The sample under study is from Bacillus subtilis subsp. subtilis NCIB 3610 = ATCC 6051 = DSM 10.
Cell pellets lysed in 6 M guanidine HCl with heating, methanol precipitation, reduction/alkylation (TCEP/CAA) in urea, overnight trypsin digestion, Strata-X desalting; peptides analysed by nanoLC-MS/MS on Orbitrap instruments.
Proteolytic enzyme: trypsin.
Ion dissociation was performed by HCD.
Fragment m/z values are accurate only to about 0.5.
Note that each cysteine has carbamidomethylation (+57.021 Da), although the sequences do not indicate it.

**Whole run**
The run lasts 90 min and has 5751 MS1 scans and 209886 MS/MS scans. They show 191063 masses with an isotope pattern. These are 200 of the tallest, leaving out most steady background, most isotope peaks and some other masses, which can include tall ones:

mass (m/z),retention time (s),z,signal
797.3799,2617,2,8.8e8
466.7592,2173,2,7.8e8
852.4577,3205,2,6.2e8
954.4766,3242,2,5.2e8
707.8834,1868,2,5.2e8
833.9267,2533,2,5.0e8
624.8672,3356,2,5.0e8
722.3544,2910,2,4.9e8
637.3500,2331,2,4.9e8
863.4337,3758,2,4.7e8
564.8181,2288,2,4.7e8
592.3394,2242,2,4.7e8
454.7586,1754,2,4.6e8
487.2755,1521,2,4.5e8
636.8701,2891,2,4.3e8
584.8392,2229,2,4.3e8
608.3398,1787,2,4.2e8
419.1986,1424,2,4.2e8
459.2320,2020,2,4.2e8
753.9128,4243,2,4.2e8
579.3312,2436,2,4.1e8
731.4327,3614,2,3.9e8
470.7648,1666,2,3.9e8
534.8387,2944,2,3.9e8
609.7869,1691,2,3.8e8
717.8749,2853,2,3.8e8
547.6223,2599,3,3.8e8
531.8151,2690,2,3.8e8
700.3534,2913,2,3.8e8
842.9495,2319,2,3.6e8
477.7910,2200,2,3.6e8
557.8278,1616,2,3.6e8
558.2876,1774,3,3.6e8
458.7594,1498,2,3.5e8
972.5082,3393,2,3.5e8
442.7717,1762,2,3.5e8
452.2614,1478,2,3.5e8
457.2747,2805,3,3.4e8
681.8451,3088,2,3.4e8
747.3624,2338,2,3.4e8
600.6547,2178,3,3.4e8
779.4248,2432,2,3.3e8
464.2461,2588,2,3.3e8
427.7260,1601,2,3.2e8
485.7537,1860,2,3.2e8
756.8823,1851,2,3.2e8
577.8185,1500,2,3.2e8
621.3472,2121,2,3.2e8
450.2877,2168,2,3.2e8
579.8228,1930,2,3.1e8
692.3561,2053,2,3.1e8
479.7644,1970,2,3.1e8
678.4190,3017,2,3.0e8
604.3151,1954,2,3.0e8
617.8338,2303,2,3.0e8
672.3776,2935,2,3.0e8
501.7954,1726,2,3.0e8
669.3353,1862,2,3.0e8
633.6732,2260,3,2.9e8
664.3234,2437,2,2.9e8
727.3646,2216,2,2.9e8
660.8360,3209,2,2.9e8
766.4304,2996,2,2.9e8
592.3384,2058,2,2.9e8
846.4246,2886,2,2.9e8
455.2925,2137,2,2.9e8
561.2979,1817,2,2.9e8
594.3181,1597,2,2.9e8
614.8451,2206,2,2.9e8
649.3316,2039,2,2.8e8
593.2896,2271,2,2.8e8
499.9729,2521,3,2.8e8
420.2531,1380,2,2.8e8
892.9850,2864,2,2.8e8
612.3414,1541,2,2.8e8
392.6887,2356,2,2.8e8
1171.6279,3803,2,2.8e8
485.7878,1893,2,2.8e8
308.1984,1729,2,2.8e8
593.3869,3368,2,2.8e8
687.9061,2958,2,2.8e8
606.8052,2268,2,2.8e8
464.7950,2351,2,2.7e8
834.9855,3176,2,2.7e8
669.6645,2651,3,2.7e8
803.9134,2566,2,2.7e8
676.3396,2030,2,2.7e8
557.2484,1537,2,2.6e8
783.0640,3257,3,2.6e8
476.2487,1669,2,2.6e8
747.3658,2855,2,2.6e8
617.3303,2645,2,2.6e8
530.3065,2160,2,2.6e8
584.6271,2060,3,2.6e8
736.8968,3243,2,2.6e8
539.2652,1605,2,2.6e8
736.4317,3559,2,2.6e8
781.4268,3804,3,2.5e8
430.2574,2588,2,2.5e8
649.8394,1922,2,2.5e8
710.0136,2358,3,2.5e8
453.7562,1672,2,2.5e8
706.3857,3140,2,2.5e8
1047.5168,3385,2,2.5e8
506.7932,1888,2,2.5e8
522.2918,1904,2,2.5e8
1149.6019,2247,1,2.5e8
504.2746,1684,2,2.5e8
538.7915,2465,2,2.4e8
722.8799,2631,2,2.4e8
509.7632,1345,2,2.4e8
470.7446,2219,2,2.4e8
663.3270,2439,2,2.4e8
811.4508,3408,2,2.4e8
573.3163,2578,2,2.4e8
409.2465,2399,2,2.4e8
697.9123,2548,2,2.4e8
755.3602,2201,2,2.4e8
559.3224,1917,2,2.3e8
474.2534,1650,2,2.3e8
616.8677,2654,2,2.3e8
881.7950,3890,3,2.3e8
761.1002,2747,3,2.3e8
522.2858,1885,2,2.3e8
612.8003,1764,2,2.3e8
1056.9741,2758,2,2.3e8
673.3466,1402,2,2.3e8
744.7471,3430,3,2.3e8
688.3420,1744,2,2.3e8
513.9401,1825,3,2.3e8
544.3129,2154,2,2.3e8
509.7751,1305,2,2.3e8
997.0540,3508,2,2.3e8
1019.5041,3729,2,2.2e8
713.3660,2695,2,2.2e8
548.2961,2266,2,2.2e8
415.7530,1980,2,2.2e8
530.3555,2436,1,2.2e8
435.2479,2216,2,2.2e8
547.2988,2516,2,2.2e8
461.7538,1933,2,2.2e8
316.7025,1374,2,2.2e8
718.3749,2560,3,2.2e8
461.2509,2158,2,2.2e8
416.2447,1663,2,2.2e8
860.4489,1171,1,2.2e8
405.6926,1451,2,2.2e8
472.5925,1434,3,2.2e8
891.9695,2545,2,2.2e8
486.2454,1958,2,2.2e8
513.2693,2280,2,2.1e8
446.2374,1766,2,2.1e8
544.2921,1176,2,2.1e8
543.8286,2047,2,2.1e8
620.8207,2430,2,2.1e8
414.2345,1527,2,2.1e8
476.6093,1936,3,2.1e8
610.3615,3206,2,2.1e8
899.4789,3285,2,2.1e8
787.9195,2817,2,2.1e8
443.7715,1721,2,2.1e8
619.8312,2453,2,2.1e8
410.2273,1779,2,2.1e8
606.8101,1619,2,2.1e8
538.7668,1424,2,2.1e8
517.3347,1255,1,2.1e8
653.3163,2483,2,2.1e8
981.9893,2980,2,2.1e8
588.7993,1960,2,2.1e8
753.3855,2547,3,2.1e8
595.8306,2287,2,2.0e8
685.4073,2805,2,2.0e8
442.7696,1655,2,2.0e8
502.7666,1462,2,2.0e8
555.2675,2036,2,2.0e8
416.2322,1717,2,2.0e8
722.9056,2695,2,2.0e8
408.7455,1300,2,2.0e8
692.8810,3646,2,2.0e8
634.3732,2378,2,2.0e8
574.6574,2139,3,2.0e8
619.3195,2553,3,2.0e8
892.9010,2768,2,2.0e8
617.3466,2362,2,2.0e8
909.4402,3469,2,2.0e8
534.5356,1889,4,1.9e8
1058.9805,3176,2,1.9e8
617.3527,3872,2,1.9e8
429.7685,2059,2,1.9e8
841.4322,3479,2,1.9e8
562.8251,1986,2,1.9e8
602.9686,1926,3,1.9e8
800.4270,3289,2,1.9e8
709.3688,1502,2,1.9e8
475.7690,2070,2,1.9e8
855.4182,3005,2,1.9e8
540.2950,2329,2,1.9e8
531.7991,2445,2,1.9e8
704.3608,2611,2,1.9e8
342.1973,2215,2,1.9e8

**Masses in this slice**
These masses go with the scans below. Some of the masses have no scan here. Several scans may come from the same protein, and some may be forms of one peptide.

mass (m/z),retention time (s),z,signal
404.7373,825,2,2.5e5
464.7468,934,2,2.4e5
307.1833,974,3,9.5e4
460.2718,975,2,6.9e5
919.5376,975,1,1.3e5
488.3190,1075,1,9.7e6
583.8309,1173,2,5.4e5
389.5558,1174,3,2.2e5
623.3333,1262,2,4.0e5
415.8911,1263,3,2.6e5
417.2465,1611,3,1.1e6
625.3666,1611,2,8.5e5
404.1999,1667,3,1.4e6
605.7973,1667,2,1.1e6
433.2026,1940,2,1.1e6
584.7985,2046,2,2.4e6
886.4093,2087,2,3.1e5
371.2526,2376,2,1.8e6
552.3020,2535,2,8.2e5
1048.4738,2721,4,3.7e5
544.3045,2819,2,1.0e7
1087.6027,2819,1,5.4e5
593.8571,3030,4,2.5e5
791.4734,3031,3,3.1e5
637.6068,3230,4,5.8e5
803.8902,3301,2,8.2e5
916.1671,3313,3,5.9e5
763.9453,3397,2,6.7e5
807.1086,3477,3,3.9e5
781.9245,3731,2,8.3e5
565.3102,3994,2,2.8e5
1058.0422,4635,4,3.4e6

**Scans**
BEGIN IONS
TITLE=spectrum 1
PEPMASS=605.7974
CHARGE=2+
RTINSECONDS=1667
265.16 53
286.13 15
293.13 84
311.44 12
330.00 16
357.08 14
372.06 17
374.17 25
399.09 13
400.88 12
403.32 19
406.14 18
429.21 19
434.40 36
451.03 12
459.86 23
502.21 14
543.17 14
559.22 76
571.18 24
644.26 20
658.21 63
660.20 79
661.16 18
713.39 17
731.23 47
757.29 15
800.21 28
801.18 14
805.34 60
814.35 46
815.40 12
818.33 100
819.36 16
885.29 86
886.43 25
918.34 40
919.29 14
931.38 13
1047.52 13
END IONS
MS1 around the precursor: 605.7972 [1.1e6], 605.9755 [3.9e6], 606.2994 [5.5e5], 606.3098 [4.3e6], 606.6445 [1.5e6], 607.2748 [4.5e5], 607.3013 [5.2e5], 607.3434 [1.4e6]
Putative peptide: YELFSHTGTR [99%]
From: DNA translocase SpoIIIE (spoIIIE, P21458)
Peak annotations:
- y(4), 434.40
- y(5), 571.18
- y(5)(2+), 286.13
- y(6), 658.21
- y(7), 805.34
- y(7)(2+), 403.32
- y(8), 918.34
- y(8)(2+), 459.86
- y(9), 1047.52
- b(2), 293.13
- b(3), 406.14
- a(2), 265.16
- y(8) iso1, 919.29

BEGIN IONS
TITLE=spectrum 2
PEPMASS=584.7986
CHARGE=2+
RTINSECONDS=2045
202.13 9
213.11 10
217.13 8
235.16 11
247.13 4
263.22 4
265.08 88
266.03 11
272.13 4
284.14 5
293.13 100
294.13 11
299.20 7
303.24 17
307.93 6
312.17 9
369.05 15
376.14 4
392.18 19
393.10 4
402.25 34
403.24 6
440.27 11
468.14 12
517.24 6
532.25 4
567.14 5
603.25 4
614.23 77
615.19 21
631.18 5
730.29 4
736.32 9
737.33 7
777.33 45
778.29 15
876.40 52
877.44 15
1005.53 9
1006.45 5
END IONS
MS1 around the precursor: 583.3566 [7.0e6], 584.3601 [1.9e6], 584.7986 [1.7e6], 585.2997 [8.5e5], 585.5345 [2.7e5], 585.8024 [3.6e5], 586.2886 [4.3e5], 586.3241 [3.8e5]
Putative peptide: YEVYPDVGVK [99%]
From: DNA translocase SpoIIIE (spoIIIE, P21458)
Peak annotations:
- y(3), 303.24
- y(4), 402.25
- y(5), 517.24
- y(6), 614.23
- y(6)(2+), 307.93
- y(7), 777.33
- y(8), 876.40
- y(9), 1005.53
- b(2), 293.13
- b(3), 392.18
- a(2), 265.08
- b(3) iso1, 393.10
- y(4) iso1, 403.24
- y(6) iso1, 615.19
- y(7) iso1, 778.29
- y(8) iso1, 877.44
- y(9) iso1, 1006.45

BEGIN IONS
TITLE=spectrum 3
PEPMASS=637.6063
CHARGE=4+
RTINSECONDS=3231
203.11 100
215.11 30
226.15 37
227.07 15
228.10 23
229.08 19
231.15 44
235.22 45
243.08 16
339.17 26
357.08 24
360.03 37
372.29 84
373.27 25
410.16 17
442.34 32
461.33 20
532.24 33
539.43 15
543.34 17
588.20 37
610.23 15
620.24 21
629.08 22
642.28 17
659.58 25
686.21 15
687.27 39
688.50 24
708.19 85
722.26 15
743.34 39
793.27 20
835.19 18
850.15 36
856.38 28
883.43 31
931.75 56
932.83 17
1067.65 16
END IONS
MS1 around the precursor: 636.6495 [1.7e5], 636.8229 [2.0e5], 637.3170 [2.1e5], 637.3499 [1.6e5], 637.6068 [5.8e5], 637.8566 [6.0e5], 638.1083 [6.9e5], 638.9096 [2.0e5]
Putative peptide: MVELNVYNGIPHLLAPVVTDPKK [99%]
From: DNA translocase SpoIIIE (spoIIIE, P21458)
Peak annotations:
- y(3), 372.29
- y(5), 588.20
- y(6), 687.27
- y(8), 883.43
- y(8)(2+), 442.34
- y(10), 1067.65
- y(12)(2+), 659.58
- y(13)(2+), 708.19
- y(15)(2+), 793.27
- y(16)(2+), 850.15
- y(17)(2+), 931.75
- b(2), 231.15
- b(3), 360.03
- b(6), 686.21
- a(2), 203.11
- y(3) iso1, 373.27

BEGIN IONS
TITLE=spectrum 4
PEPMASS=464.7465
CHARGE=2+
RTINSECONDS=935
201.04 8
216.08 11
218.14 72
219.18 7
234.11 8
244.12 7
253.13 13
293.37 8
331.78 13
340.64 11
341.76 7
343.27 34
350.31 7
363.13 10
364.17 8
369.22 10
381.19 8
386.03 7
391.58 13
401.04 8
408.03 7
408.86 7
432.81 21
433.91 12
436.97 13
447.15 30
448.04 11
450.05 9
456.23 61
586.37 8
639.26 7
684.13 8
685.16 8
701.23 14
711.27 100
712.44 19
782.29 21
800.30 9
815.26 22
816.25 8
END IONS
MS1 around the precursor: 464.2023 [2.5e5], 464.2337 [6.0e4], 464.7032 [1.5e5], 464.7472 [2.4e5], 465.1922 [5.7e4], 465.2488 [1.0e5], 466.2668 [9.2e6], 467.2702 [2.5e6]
Putative peptide: LNDRPDAK [99%]
From: DNA translocase SpoIIIE (spoIIIE, P21458)
Peak annotations:
- y(2), 218.14
- y(5), 586.37
- y(6), 701.23
- y(7), 815.26
- y(7)(2+), 408.03
- b(3), 343.27
- b(6), 711.27
- b(7), 782.29
- y(2)-17, 201.04
- b(6) iso1, 712.44
- y(7) iso1, 816.25

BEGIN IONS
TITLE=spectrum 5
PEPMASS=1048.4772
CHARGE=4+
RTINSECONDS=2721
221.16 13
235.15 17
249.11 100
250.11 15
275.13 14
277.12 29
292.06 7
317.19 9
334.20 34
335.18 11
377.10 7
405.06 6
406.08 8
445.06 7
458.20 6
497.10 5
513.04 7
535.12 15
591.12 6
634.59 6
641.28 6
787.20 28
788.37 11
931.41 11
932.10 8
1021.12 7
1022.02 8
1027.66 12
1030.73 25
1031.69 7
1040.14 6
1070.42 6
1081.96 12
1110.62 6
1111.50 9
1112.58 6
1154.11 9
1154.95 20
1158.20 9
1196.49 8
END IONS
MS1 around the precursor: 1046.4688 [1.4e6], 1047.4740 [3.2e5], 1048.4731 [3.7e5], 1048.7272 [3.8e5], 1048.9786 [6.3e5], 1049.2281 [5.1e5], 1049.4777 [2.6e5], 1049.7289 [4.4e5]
Putative peptide: LYGASNDIDYPHMMIYSCPTPFYADRPIDHDEMKK [90%]
From: Broad specificity amino-acid racemase RacX (racX, P32960)
Peak annotations:
- y(2), 275.13
- y(3), 406.08
- y(4), 535.12
- y(6), 787.20
- y(17)(2+), 1030.73
- y(18)(2+), 1110.62
- y(19)(2+), 1154.11
- b(2), 277.12
- b(3), 334.20
- b(4), 405.06
- a(2), 249.11
- a(4), 377.10
- b(9)-18 or y(15)(2+), 931.41
- y(6) iso1, 788.37

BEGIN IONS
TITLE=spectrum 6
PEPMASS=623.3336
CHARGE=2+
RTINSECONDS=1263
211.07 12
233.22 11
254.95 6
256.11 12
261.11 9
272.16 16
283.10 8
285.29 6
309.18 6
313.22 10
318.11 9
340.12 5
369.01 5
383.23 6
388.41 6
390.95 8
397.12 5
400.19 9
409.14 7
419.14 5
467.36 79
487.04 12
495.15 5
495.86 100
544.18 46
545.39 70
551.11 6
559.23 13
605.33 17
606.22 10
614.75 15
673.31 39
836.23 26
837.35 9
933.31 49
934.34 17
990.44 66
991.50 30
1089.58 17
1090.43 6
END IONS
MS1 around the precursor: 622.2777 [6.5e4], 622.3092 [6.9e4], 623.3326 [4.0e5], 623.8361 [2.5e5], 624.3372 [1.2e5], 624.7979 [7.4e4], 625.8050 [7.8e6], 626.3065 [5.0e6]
Putative peptide: GVVGPYEGSKPR [99%]
From: DNA translocase SpoIIIE (spoIIIE, P21458)
Peak annotations:
- y(2), 272.16
- y(3), 400.19
- y(5), 544.18
- y(6), 673.31
- y(7), 836.23
- y(8), 933.31
- y(8)(2+), 467.36
- y(9), 990.44
- y(9)(2+), 495.86
- y(10), 1089.58
- y(10)(2+), 545.39
- b(3), 256.11
- b(4), 313.22
- y(2)-17, 254.95
- y(3)-17, 383.23
- a(4), 285.29
- y(4) or y(9)-18(2+), 487.04
- y(7) iso1, 837.35
- y(8) iso1, 934.34
- y(9) iso1, 991.50
- y(10) iso1, 1090.43

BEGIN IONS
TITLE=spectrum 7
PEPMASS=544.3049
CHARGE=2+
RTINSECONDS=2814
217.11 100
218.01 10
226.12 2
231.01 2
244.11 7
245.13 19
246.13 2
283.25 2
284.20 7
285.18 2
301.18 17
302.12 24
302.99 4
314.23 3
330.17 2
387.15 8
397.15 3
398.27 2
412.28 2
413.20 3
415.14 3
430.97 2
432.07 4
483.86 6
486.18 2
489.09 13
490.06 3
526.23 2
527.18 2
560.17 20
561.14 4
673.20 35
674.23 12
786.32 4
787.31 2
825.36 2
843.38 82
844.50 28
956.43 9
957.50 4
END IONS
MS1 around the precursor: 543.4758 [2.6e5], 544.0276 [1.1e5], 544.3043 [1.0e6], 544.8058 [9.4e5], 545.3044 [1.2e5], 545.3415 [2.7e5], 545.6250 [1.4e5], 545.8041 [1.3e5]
Putative peptide: MIGILAGMGPK [99%]
From: Broad specificity amino-acid racemase RacX (racX, P32960)
Peak annotations:
- y(2), 244.11
- y(3), 301.18
- y(4), 432.07
- y(5), 489.09
- y(6), 560.17
- y(7), 673.20
- y(8), 786.32
- y(9), 843.38
- y(10), 956.43
- b(2), 245.13
- b(3), 302.12
- y(2)-18, 226.12
- y(9)-18, 825.36
- b(4)-18, 397.15
- a(2), 217.11
- a(4), 387.15
- y(5) iso1, 490.06
- y(6) iso1, 561.14
- y(7) iso1, 674.23
- y(9) iso1, 844.50
- y(10) iso1, 957.50

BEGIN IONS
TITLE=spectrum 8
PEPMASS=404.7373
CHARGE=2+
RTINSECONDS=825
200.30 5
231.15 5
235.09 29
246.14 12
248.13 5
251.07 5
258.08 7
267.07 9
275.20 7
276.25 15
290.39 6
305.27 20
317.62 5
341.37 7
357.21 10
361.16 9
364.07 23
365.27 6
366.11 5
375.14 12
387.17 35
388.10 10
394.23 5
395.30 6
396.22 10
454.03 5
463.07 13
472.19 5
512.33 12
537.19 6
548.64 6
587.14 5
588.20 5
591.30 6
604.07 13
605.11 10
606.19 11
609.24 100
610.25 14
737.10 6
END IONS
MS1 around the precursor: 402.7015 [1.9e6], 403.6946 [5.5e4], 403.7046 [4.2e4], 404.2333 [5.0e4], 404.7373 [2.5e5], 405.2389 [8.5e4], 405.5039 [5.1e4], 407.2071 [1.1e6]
Putative peptide: AKPHEVK [99%]
From: DNA translocase SpoIIIE (spoIIIE, P21458)
Peak annotations:
- y(2), 246.14
- y(3), 375.14
- y(4), 512.33
- y(5), 609.24
- y(5)(2+), 305.27
- y(3)-18, 357.21
- y(5)-18, 591.30
- y(5) iso1, 610.25

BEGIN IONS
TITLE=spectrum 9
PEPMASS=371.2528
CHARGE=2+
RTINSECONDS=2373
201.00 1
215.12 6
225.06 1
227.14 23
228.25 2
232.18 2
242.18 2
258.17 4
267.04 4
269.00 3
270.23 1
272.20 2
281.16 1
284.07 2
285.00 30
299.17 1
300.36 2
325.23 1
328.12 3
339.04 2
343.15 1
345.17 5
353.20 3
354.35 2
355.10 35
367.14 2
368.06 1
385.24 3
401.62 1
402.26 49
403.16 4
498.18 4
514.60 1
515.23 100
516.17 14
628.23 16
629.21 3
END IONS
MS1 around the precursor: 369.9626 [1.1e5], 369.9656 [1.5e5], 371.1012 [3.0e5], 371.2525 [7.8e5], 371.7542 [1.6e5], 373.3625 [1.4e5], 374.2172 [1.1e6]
Putative peptide: LLIGLGR [99%]
From: DNA translocase SpoIIIE (spoIIIE, P21458)
Peak annotations:
- y(2), 232.18
- y(3), 345.17
- y(4), 402.26
- y(5), 515.23
- y(5)(2+), 258.17
- y(6), 628.23
- b(2), 227.14
- y(2)-17, 215.12
- y(3)-17, 328.12
- y(4)-17, 385.24
- y(5)-17, 498.18
- y(4) iso1, 403.16
- y(5) iso1, 516.17
- y(6) iso1, 629.21

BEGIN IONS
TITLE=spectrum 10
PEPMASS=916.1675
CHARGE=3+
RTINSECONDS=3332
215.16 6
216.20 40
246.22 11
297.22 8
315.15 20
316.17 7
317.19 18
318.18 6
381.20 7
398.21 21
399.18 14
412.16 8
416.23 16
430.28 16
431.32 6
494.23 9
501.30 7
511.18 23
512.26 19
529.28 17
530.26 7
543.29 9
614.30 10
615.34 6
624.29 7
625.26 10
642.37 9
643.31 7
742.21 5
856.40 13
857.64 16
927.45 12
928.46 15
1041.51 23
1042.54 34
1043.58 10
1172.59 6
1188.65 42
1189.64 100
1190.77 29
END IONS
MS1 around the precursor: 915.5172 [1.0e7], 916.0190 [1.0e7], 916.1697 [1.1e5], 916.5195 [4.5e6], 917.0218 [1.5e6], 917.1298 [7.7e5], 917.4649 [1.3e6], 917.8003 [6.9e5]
Putative peptide: not identified

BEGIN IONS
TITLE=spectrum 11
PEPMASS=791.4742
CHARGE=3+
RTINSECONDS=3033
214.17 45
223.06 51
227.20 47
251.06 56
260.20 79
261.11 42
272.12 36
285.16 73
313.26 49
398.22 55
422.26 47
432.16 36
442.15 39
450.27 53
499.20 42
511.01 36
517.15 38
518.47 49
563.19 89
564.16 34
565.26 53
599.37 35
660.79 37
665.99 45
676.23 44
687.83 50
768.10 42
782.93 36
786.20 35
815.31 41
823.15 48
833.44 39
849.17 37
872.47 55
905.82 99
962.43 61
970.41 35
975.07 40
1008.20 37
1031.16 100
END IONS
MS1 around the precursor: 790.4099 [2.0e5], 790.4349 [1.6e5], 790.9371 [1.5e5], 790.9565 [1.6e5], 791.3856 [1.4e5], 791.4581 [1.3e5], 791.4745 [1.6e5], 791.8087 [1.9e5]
Putative peptide: AAGIHLIIATQRPSVDVITGVIK [90%]
From: DNA translocase SpoIIIE (spoIIIE, P21458)
Peak annotations:
- y(2), 260.20
- y(5), 517.15
- y(16)(2+), 849.17
- y(17)(2+), 905.82
- y(18)(2+), 962.43
- y(22)(3+), 768.10
- b(4), 313.26
- b(5), 450.27
- b(6), 563.19
- b(17)(2+), 872.47
- b(6) iso1, 564.16

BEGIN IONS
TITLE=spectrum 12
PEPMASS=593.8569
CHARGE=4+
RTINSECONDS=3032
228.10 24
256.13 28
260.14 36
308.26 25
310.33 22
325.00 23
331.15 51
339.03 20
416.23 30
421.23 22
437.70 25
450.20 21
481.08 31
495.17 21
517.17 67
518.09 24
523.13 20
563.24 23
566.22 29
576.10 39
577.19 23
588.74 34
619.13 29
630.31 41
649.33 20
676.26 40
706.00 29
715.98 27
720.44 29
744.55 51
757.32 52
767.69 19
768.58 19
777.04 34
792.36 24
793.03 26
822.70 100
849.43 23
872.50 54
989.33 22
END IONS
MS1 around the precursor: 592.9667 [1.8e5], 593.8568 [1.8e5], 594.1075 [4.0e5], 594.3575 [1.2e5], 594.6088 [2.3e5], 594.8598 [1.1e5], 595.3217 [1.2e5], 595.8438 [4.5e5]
The same neutral mass as scan 11, in a different charge state and at about the same time. Recurring here: that scan's b(5), b(6), b(17)(2+), y(2), y(5) and y(16)(2+).
Putative peptide: AAGIHLIIATQRPSVDVITGVIK [99%]
From: DNA translocase SpoIIIE (spoIIIE, P21458)
Peak annotations:
- y(2), 260.14
- y(4), 416.23
- y(5), 517.17
- y(6), 630.31
- y(14)(2+), 757.32
- y(15)(2+), 792.36
- y(16)(2+), 849.43
- b(5), 450.20
- b(6), 563.24
- b(7), 676.26
- b(10)(2+), 481.08
- b(16)(2+), 822.70
- b(17)(2+), 872.50
- y(5) iso1, 518.09

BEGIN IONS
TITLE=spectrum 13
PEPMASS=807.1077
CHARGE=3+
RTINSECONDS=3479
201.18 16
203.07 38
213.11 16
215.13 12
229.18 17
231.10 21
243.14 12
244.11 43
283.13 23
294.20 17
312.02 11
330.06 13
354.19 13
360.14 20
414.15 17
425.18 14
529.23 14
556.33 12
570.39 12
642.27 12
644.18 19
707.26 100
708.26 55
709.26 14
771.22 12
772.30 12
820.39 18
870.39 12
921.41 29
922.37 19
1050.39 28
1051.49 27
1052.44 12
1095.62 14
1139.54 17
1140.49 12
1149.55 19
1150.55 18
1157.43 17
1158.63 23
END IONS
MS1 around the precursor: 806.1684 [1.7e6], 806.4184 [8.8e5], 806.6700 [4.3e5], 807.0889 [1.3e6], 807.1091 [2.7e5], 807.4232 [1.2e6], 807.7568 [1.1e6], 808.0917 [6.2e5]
Against scan 3, the neutral mass is about 128.09 Da lighter. Shared peaks include scan 3's b(2) and b(3). Moved by the same mass, divided by the ion's charge: that scan's y(3) to 244.11 (y(2) here), y(13)(2+) to 644.18 (y(12)(2+) here).
Putative peptide: MVELNVYNGIPHLLAPVVTDPK [90%]
From: DNA translocase SpoIIIE (spoIIIE, P21458)
Peak annotations:
- y(2), 244.11
- y(12)(2+), 644.18
- b(2), 231.10
- b(3), 360.14
- b(2)-18, 213.11
- a(2), 203.07

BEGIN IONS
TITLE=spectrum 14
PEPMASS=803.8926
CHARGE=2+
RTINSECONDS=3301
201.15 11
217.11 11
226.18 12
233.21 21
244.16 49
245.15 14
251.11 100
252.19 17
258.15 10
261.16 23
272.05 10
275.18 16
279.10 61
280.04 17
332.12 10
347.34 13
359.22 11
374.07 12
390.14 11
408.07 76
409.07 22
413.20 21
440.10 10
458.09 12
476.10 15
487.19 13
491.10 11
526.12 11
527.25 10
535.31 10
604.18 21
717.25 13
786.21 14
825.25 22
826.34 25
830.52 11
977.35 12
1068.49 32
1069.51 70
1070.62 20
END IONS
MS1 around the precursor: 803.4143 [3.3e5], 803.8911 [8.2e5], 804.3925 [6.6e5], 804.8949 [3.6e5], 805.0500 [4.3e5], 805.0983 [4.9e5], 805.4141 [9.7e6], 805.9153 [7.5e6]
Putative peptide: DYEMPSLDLLADPK [90%]
From: DNA translocase SpoIIIE (spoIIIE, P21458)
Peak annotations:
- y(2), 244.16
- y(3), 359.22
- y(10), 1068.49
- b(2), 279.10
- b(3), 408.07
- y(2)-18, 226.18
- y(4)-17, 413.20
- b(2)-18, 261.16
- b(3)-18, 390.14
- a(2), 251.11
- b(3) iso1, 409.07

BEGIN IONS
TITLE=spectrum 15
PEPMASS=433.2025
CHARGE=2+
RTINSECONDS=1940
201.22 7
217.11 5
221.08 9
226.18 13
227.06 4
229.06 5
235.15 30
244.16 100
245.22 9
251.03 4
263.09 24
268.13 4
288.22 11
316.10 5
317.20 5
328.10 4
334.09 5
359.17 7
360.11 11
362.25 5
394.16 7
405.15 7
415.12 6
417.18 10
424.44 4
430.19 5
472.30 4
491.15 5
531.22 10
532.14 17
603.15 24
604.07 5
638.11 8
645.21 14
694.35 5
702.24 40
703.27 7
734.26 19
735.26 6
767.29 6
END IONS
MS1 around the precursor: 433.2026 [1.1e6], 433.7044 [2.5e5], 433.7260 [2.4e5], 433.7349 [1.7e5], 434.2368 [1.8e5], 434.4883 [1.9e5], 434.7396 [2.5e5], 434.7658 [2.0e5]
Putative peptide: MMMIDPK [99%]
From: DNA translocase SpoIIIE (spoIIIE, P21458)
Peak annotations:
- y(2), 244.16
- y(3), 359.17
- y(4), 472.30
- y(6), 734.26
- b(2), 263.09
- b(3), 394.16
- y(2)-18, 226.18
- a(2), 235.15
- y(6) iso1, 735.26

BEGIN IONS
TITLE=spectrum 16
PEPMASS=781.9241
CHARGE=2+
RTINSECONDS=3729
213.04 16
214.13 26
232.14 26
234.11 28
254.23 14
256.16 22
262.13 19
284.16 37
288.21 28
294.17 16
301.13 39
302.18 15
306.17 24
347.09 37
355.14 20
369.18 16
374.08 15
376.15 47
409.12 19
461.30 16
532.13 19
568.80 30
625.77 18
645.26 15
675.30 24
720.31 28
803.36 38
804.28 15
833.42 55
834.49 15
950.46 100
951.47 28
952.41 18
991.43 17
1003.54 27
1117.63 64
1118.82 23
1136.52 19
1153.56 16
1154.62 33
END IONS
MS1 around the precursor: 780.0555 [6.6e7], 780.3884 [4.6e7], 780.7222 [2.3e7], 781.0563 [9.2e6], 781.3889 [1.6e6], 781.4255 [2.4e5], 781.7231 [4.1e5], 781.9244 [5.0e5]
Putative peptide: SVCVNGIITSILMR [99%]
From: DNA translocase SpoIIIE (spoIIIE, P21458)
Peak annotations:
- y(2), 306.17
- y(6), 720.31
- y(7), 833.42
- y(9), 1003.54
- y(10), 1117.63
- b(3), 347.09
- a(5) or y(4), 532.13
- y(7) iso1, 834.49
- y(10) iso1, 1118.82

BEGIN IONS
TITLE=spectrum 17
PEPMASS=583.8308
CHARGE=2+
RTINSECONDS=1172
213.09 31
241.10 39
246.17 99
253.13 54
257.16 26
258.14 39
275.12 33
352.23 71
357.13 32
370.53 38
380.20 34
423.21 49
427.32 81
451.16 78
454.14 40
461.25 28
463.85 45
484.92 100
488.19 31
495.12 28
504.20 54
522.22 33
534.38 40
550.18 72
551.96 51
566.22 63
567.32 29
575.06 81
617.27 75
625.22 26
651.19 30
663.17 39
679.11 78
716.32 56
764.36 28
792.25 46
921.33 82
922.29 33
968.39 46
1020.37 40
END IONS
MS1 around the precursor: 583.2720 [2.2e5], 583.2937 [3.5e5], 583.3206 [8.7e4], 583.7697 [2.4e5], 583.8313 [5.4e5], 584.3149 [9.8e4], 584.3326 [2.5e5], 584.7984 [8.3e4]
Putative peptide: VVDHVITQQK [99%]
From: DNA translocase SpoIIIE (spoIIIE, P21458)
Peak annotations:
- y(2), 275.12
- y(4), 504.20
- y(5), 617.27
- y(6), 716.32
- y(7)(2+), 427.32
- y(8), 968.39
- y(8)(2+), 484.92
- y(9)(2+), 534.38
- b(4), 451.16
- b(5), 550.18
- b(7), 764.36
- b(9), 1020.37
- y(2)-18, 257.16
- precursor-18(2+), 575.06

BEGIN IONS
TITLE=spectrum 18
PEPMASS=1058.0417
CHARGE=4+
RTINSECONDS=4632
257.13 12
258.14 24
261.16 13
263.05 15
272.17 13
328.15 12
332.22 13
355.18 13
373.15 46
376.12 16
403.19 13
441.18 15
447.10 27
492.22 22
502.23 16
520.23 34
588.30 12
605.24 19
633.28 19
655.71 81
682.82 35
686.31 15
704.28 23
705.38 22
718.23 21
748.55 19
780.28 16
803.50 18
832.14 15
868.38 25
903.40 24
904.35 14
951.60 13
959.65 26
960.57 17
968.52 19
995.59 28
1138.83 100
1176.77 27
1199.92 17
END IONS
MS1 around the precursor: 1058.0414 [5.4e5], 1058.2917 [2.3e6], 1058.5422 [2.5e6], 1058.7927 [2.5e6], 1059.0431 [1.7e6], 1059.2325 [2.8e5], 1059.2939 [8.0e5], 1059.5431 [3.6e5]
Putative peptide: TGVDFIALPCNTAHVYYEEIQQALSVPMLHIVEETIK [90%]
From: Broad specificity amino-acid racemase RacX (racX, P32960)
Peak annotations:
- y(8), 968.52
- y(11)(2+), 655.71
- y(13)(2+), 748.55
- y(31)(3+), 1199.92
- b(3), 258.14
- b(4), 373.15
- b(5), 520.23
- b(6), 633.28
- b(7), 704.28
- b(4)-18, 355.18
- b(5)-18, 502.23
- b(7)-18, 686.31
- a(5), 492.22

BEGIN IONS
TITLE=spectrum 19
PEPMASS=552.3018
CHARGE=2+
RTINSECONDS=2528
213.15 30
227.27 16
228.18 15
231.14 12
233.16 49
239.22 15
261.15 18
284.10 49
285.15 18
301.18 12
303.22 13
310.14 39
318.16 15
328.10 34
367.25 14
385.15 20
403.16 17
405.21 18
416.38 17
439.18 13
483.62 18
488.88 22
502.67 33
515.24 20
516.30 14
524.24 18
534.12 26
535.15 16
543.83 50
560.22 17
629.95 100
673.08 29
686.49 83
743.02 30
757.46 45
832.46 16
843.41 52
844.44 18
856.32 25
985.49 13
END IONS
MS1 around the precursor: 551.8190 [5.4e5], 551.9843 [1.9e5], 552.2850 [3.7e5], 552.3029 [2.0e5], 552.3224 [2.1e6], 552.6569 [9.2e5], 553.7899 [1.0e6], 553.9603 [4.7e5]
Against scan 7, the neutral mass is about 15.99 Da heavier. Shared peaks include that scan's y(3), y(5), y(6), y(7) and y(9).
Putative peptide: M(+15.99)IGILAGMGPK [99%]
From: Broad specificity amino-acid racemase RacX (racX, P32960)
Peak annotations:
- y(3), 301.18
- y(5), 488.88
- y(6), 560.22
- y(7), 673.08
- y(9), 843.41
- y(9) iso1, 844.44

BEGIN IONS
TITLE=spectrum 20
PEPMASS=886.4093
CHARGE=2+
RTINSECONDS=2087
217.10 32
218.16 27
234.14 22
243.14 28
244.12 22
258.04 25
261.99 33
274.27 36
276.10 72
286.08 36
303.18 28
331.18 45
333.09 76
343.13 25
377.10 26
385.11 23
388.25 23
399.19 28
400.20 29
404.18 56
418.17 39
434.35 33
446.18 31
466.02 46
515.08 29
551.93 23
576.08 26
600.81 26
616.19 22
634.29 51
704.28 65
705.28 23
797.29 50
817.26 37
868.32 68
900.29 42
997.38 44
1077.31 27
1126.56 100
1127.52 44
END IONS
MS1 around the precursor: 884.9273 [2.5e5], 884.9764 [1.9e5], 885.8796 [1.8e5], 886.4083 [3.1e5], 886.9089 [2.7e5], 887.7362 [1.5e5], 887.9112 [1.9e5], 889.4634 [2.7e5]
Putative peptide: VTCDGIEEAYTESVAK [90%]
From: Uncharacterized protein YfjL (yfjL, P40773)
Peak annotations:
- y(4), 404.18
- y(6), 634.29
- y(7), 797.29
- y(8), 868.32
- y(9), 997.38
- y(10), 1126.56
- y(6)-18, 616.19
- b(3)-18, 343.13
- b(5)-18, 515.08
- a(3), 333.09
- y(10) iso1, 1127.52

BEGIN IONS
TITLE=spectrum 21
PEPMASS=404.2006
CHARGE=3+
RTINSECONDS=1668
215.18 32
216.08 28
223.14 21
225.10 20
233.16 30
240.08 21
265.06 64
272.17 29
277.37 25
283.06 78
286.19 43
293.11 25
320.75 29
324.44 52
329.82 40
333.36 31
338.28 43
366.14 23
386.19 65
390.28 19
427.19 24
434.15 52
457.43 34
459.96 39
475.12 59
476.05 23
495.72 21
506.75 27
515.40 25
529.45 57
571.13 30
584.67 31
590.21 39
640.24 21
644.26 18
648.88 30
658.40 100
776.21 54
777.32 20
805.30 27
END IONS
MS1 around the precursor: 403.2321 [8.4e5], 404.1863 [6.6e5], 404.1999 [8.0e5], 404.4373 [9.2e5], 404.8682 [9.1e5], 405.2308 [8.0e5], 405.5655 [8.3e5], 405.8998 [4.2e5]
Same neutral mass as scan 1, in a different charge state and at about the same time. Shared peaks include that scan's b(2), y(4), y(5), y(5)(2+), y(6), y(7) and y(8)(2+).
Putative peptide: YELFSHTGTR [99%]
From: DNA translocase SpoIIIE (spoIIIE, P21458)
Peak annotations:
- y(3), 333.36
- y(4), 434.15
- y(5), 571.13
- y(5)(2+), 286.19
- y(6), 658.40
- y(6)(2+), 329.82
- y(7), 805.30
- y(8)(2+), 459.96
- b(2), 293.11
- b(5), 640.24
- y(9)-18(2+), 515.40
- a(2), 265.06
- b(5)(2+) or y(6)-18(2+), 320.75

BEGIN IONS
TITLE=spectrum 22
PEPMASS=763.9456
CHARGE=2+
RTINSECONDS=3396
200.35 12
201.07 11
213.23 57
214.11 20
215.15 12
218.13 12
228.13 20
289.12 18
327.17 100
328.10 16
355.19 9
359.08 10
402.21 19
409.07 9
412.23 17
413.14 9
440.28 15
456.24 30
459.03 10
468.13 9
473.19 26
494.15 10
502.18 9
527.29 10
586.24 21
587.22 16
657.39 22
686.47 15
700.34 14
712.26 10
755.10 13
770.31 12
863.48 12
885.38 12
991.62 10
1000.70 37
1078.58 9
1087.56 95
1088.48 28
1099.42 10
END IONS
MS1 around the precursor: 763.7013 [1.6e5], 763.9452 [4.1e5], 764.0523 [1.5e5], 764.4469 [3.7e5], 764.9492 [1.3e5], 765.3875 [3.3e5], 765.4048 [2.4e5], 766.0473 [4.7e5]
Putative peptide: IVNLSDDLALALAAK [99%]
From: DNA translocase SpoIIIE (spoIIIE, P21458)
Peak annotations:
- y(2), 218.13
- y(3), 289.12
- y(4), 402.21
- y(5), 473.19
- y(6), 586.24
- y(7), 657.39
- y(9), 885.38
- y(10), 1000.70
- y(11), 1087.56
- b(2), 213.23
- b(3), 327.17
- b(4), 440.28
- b(5), 527.29
- y(2)-17, 201.07
- y(5)-17, 456.24
- a(4), 412.23
- precursor-18(2+), 755.10
- y(11) iso1, 1088.48

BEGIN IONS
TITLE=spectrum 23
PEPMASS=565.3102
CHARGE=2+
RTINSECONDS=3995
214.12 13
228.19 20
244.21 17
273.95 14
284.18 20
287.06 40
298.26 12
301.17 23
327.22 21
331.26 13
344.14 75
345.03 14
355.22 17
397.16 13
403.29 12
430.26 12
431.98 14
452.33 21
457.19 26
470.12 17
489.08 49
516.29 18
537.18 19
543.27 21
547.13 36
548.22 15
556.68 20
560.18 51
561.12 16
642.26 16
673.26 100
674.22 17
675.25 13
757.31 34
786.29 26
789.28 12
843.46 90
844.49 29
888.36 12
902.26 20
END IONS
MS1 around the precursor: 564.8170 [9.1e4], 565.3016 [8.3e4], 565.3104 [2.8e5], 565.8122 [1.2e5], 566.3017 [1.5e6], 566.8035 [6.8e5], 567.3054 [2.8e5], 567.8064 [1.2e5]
Compared with scan 7, this peptide measures about 42.01 Da heavier. Recurring here: scan 7's y(2), y(3), y(5), y(6), y(7), y(8) and y(9). Moved by the same mass: scan 7's b(2) to 287.06, b(3) to 344.14.
Putative peptide: (+42.01)-MIGILAGMGPK [99%]
From: Broad specificity amino-acid racemase RacX (racX, P32960)
Peak annotations:
- y(2), 244.21
- y(3), 301.17
- y(5), 489.08
- y(6), 560.18
- y(7), 673.26
- y(8), 786.29
- y(9), 843.46
- b(2), 287.06
- b(3), 344.14
- b(4), 457.19
- y(6) iso1, 561.12
- y(7) iso1, 674.22
- y(9) iso1, 844.49

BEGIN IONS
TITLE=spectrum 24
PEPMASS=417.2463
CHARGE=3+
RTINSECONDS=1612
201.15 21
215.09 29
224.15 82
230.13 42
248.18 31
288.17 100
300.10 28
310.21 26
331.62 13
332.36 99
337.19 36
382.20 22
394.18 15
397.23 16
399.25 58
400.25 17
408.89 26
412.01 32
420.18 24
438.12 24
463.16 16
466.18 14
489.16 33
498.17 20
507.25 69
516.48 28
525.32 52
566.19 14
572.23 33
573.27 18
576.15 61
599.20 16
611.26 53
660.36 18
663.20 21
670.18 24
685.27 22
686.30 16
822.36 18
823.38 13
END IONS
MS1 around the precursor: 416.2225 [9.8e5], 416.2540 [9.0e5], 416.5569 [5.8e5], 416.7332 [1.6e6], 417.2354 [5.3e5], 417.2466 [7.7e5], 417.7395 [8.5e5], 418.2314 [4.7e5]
Putative peptide: VTQVHLGPAVTK [99%]
From: DNA translocase SpoIIIE (spoIIIE, P21458)
Peak annotations:
- y(2), 248.18
- y(6), 572.23
- y(7), 685.27
- y(8), 822.36
- y(8)(2+), 412.01
- y(10)(2+), 525.32
- y(11)(2+), 576.15
- b(2), 201.15
- y(5)-17, 498.17
- b(6)-18, 660.36

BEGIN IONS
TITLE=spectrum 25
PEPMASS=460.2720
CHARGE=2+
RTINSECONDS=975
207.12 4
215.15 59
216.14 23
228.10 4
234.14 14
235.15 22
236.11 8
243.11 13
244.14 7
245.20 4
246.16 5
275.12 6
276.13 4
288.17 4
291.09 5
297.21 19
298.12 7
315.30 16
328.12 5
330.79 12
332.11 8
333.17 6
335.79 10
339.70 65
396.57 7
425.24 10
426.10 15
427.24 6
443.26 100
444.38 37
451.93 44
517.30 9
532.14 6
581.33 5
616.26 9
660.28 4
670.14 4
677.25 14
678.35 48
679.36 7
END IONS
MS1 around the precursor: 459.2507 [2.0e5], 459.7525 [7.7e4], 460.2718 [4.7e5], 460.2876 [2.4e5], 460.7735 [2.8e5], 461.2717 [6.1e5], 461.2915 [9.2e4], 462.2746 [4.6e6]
Putative peptide: EIPHPAKK [90%]
From: Broad specificity amino-acid racemase RacX (racX, P32960)
Peak annotations:
- y(2), 275.12
- y(4), 443.26
- y(6), 677.25
- y(6)(2+), 339.70
- b(2), 243.11
- y(3)-18, 328.12
- y(4)-17, 426.10
- y(6)-17, 660.28
- a(2), 215.15
- y(4)-17 iso1, 427.24
- y(4) iso1, 444.38

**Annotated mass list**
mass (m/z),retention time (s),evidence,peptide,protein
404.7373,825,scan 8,AKPHEVK,spoIIIE
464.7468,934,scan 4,LNDRPDAK,spoIIIE
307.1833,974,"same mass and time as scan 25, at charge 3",EIPHPAKK,racX
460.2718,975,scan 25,EIPHPAKK,racX
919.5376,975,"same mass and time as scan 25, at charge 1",EIPHPAKK,racX
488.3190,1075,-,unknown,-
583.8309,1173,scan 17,VVDHVITQQK,spoIIIE
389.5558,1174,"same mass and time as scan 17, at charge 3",VVDHVITQQK,spoIIIE
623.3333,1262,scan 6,GVVGPYEGSKPR,spoIIIE
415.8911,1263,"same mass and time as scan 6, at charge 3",GVVGPYEGSKPR,spoIIIE
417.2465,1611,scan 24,VTQVHLGPAVTK,spoIIIE
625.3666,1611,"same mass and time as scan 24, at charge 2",VTQVHLGPAVTK,spoIIIE
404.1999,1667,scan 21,YELFSHTGTR,spoIIIE
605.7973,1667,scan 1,YELFSHTGTR,spoIIIE
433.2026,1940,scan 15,MMMIDPK,spoIIIE
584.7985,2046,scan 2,YEVYPDVGVK,spoIIIE
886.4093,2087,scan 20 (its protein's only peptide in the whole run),VTCDGIEEAYTESVAK,yfjL (rests on one peptide)
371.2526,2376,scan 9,LLIGLGR,spoIIIE
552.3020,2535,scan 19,M(+15.99)IGILAGMGPK,racX
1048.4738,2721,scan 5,LYGASNDIDYPHMMIYSCPTPFYADRPIDHDEMKK,racX
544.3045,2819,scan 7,MIGILAGMGPK,racX
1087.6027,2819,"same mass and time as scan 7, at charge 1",MIGILAGMGPK,racX
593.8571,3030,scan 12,AAGIHLIIATQRPSVDVITGVIK,spoIIIE
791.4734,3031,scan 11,AAGIHLIIATQRPSVDVITGVIK,spoIIIE
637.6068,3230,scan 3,MVELNVYNGIPHLLAPVVTDPKK,spoIIIE
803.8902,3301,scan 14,DYEMPSLDLLADPK,spoIIIE
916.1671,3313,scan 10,unknown,-
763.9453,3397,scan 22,IVNLSDDLALALAAK,spoIIIE
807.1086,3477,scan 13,MVELNVYNGIPHLLAPVVTDPK,spoIIIE
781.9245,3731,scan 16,SVCVNGIITSILMR,spoIIIE
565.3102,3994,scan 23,(+42.01)-MIGILAGMGPK,racX
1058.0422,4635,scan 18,TGVDFIALPCNTAHVYYEEIQQALSVPMLHIVEETIK,racX

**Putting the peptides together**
- Scans 1, 2, 3, 4, 6, 8, 9, 11, 12, 13, 14, 15, 16, 17, 21, 22 and 24: 15 peptides of DNA translocase SpoIIIE (spoIIIE, P21458). These scans cover residues 313-326, 357-378, 382-396, 432-446, 474-524, 540-549, 606-628, 689-698 and 762-773 of its 787 residues.
- Scans 5, 7, 18, 19, 23 and 25: 4 peptides of Broad specificity amino-acid racemase RacX (racX, P32960). These scans cover residues 1-11, 27-61 and 73-117 of its 227 residues.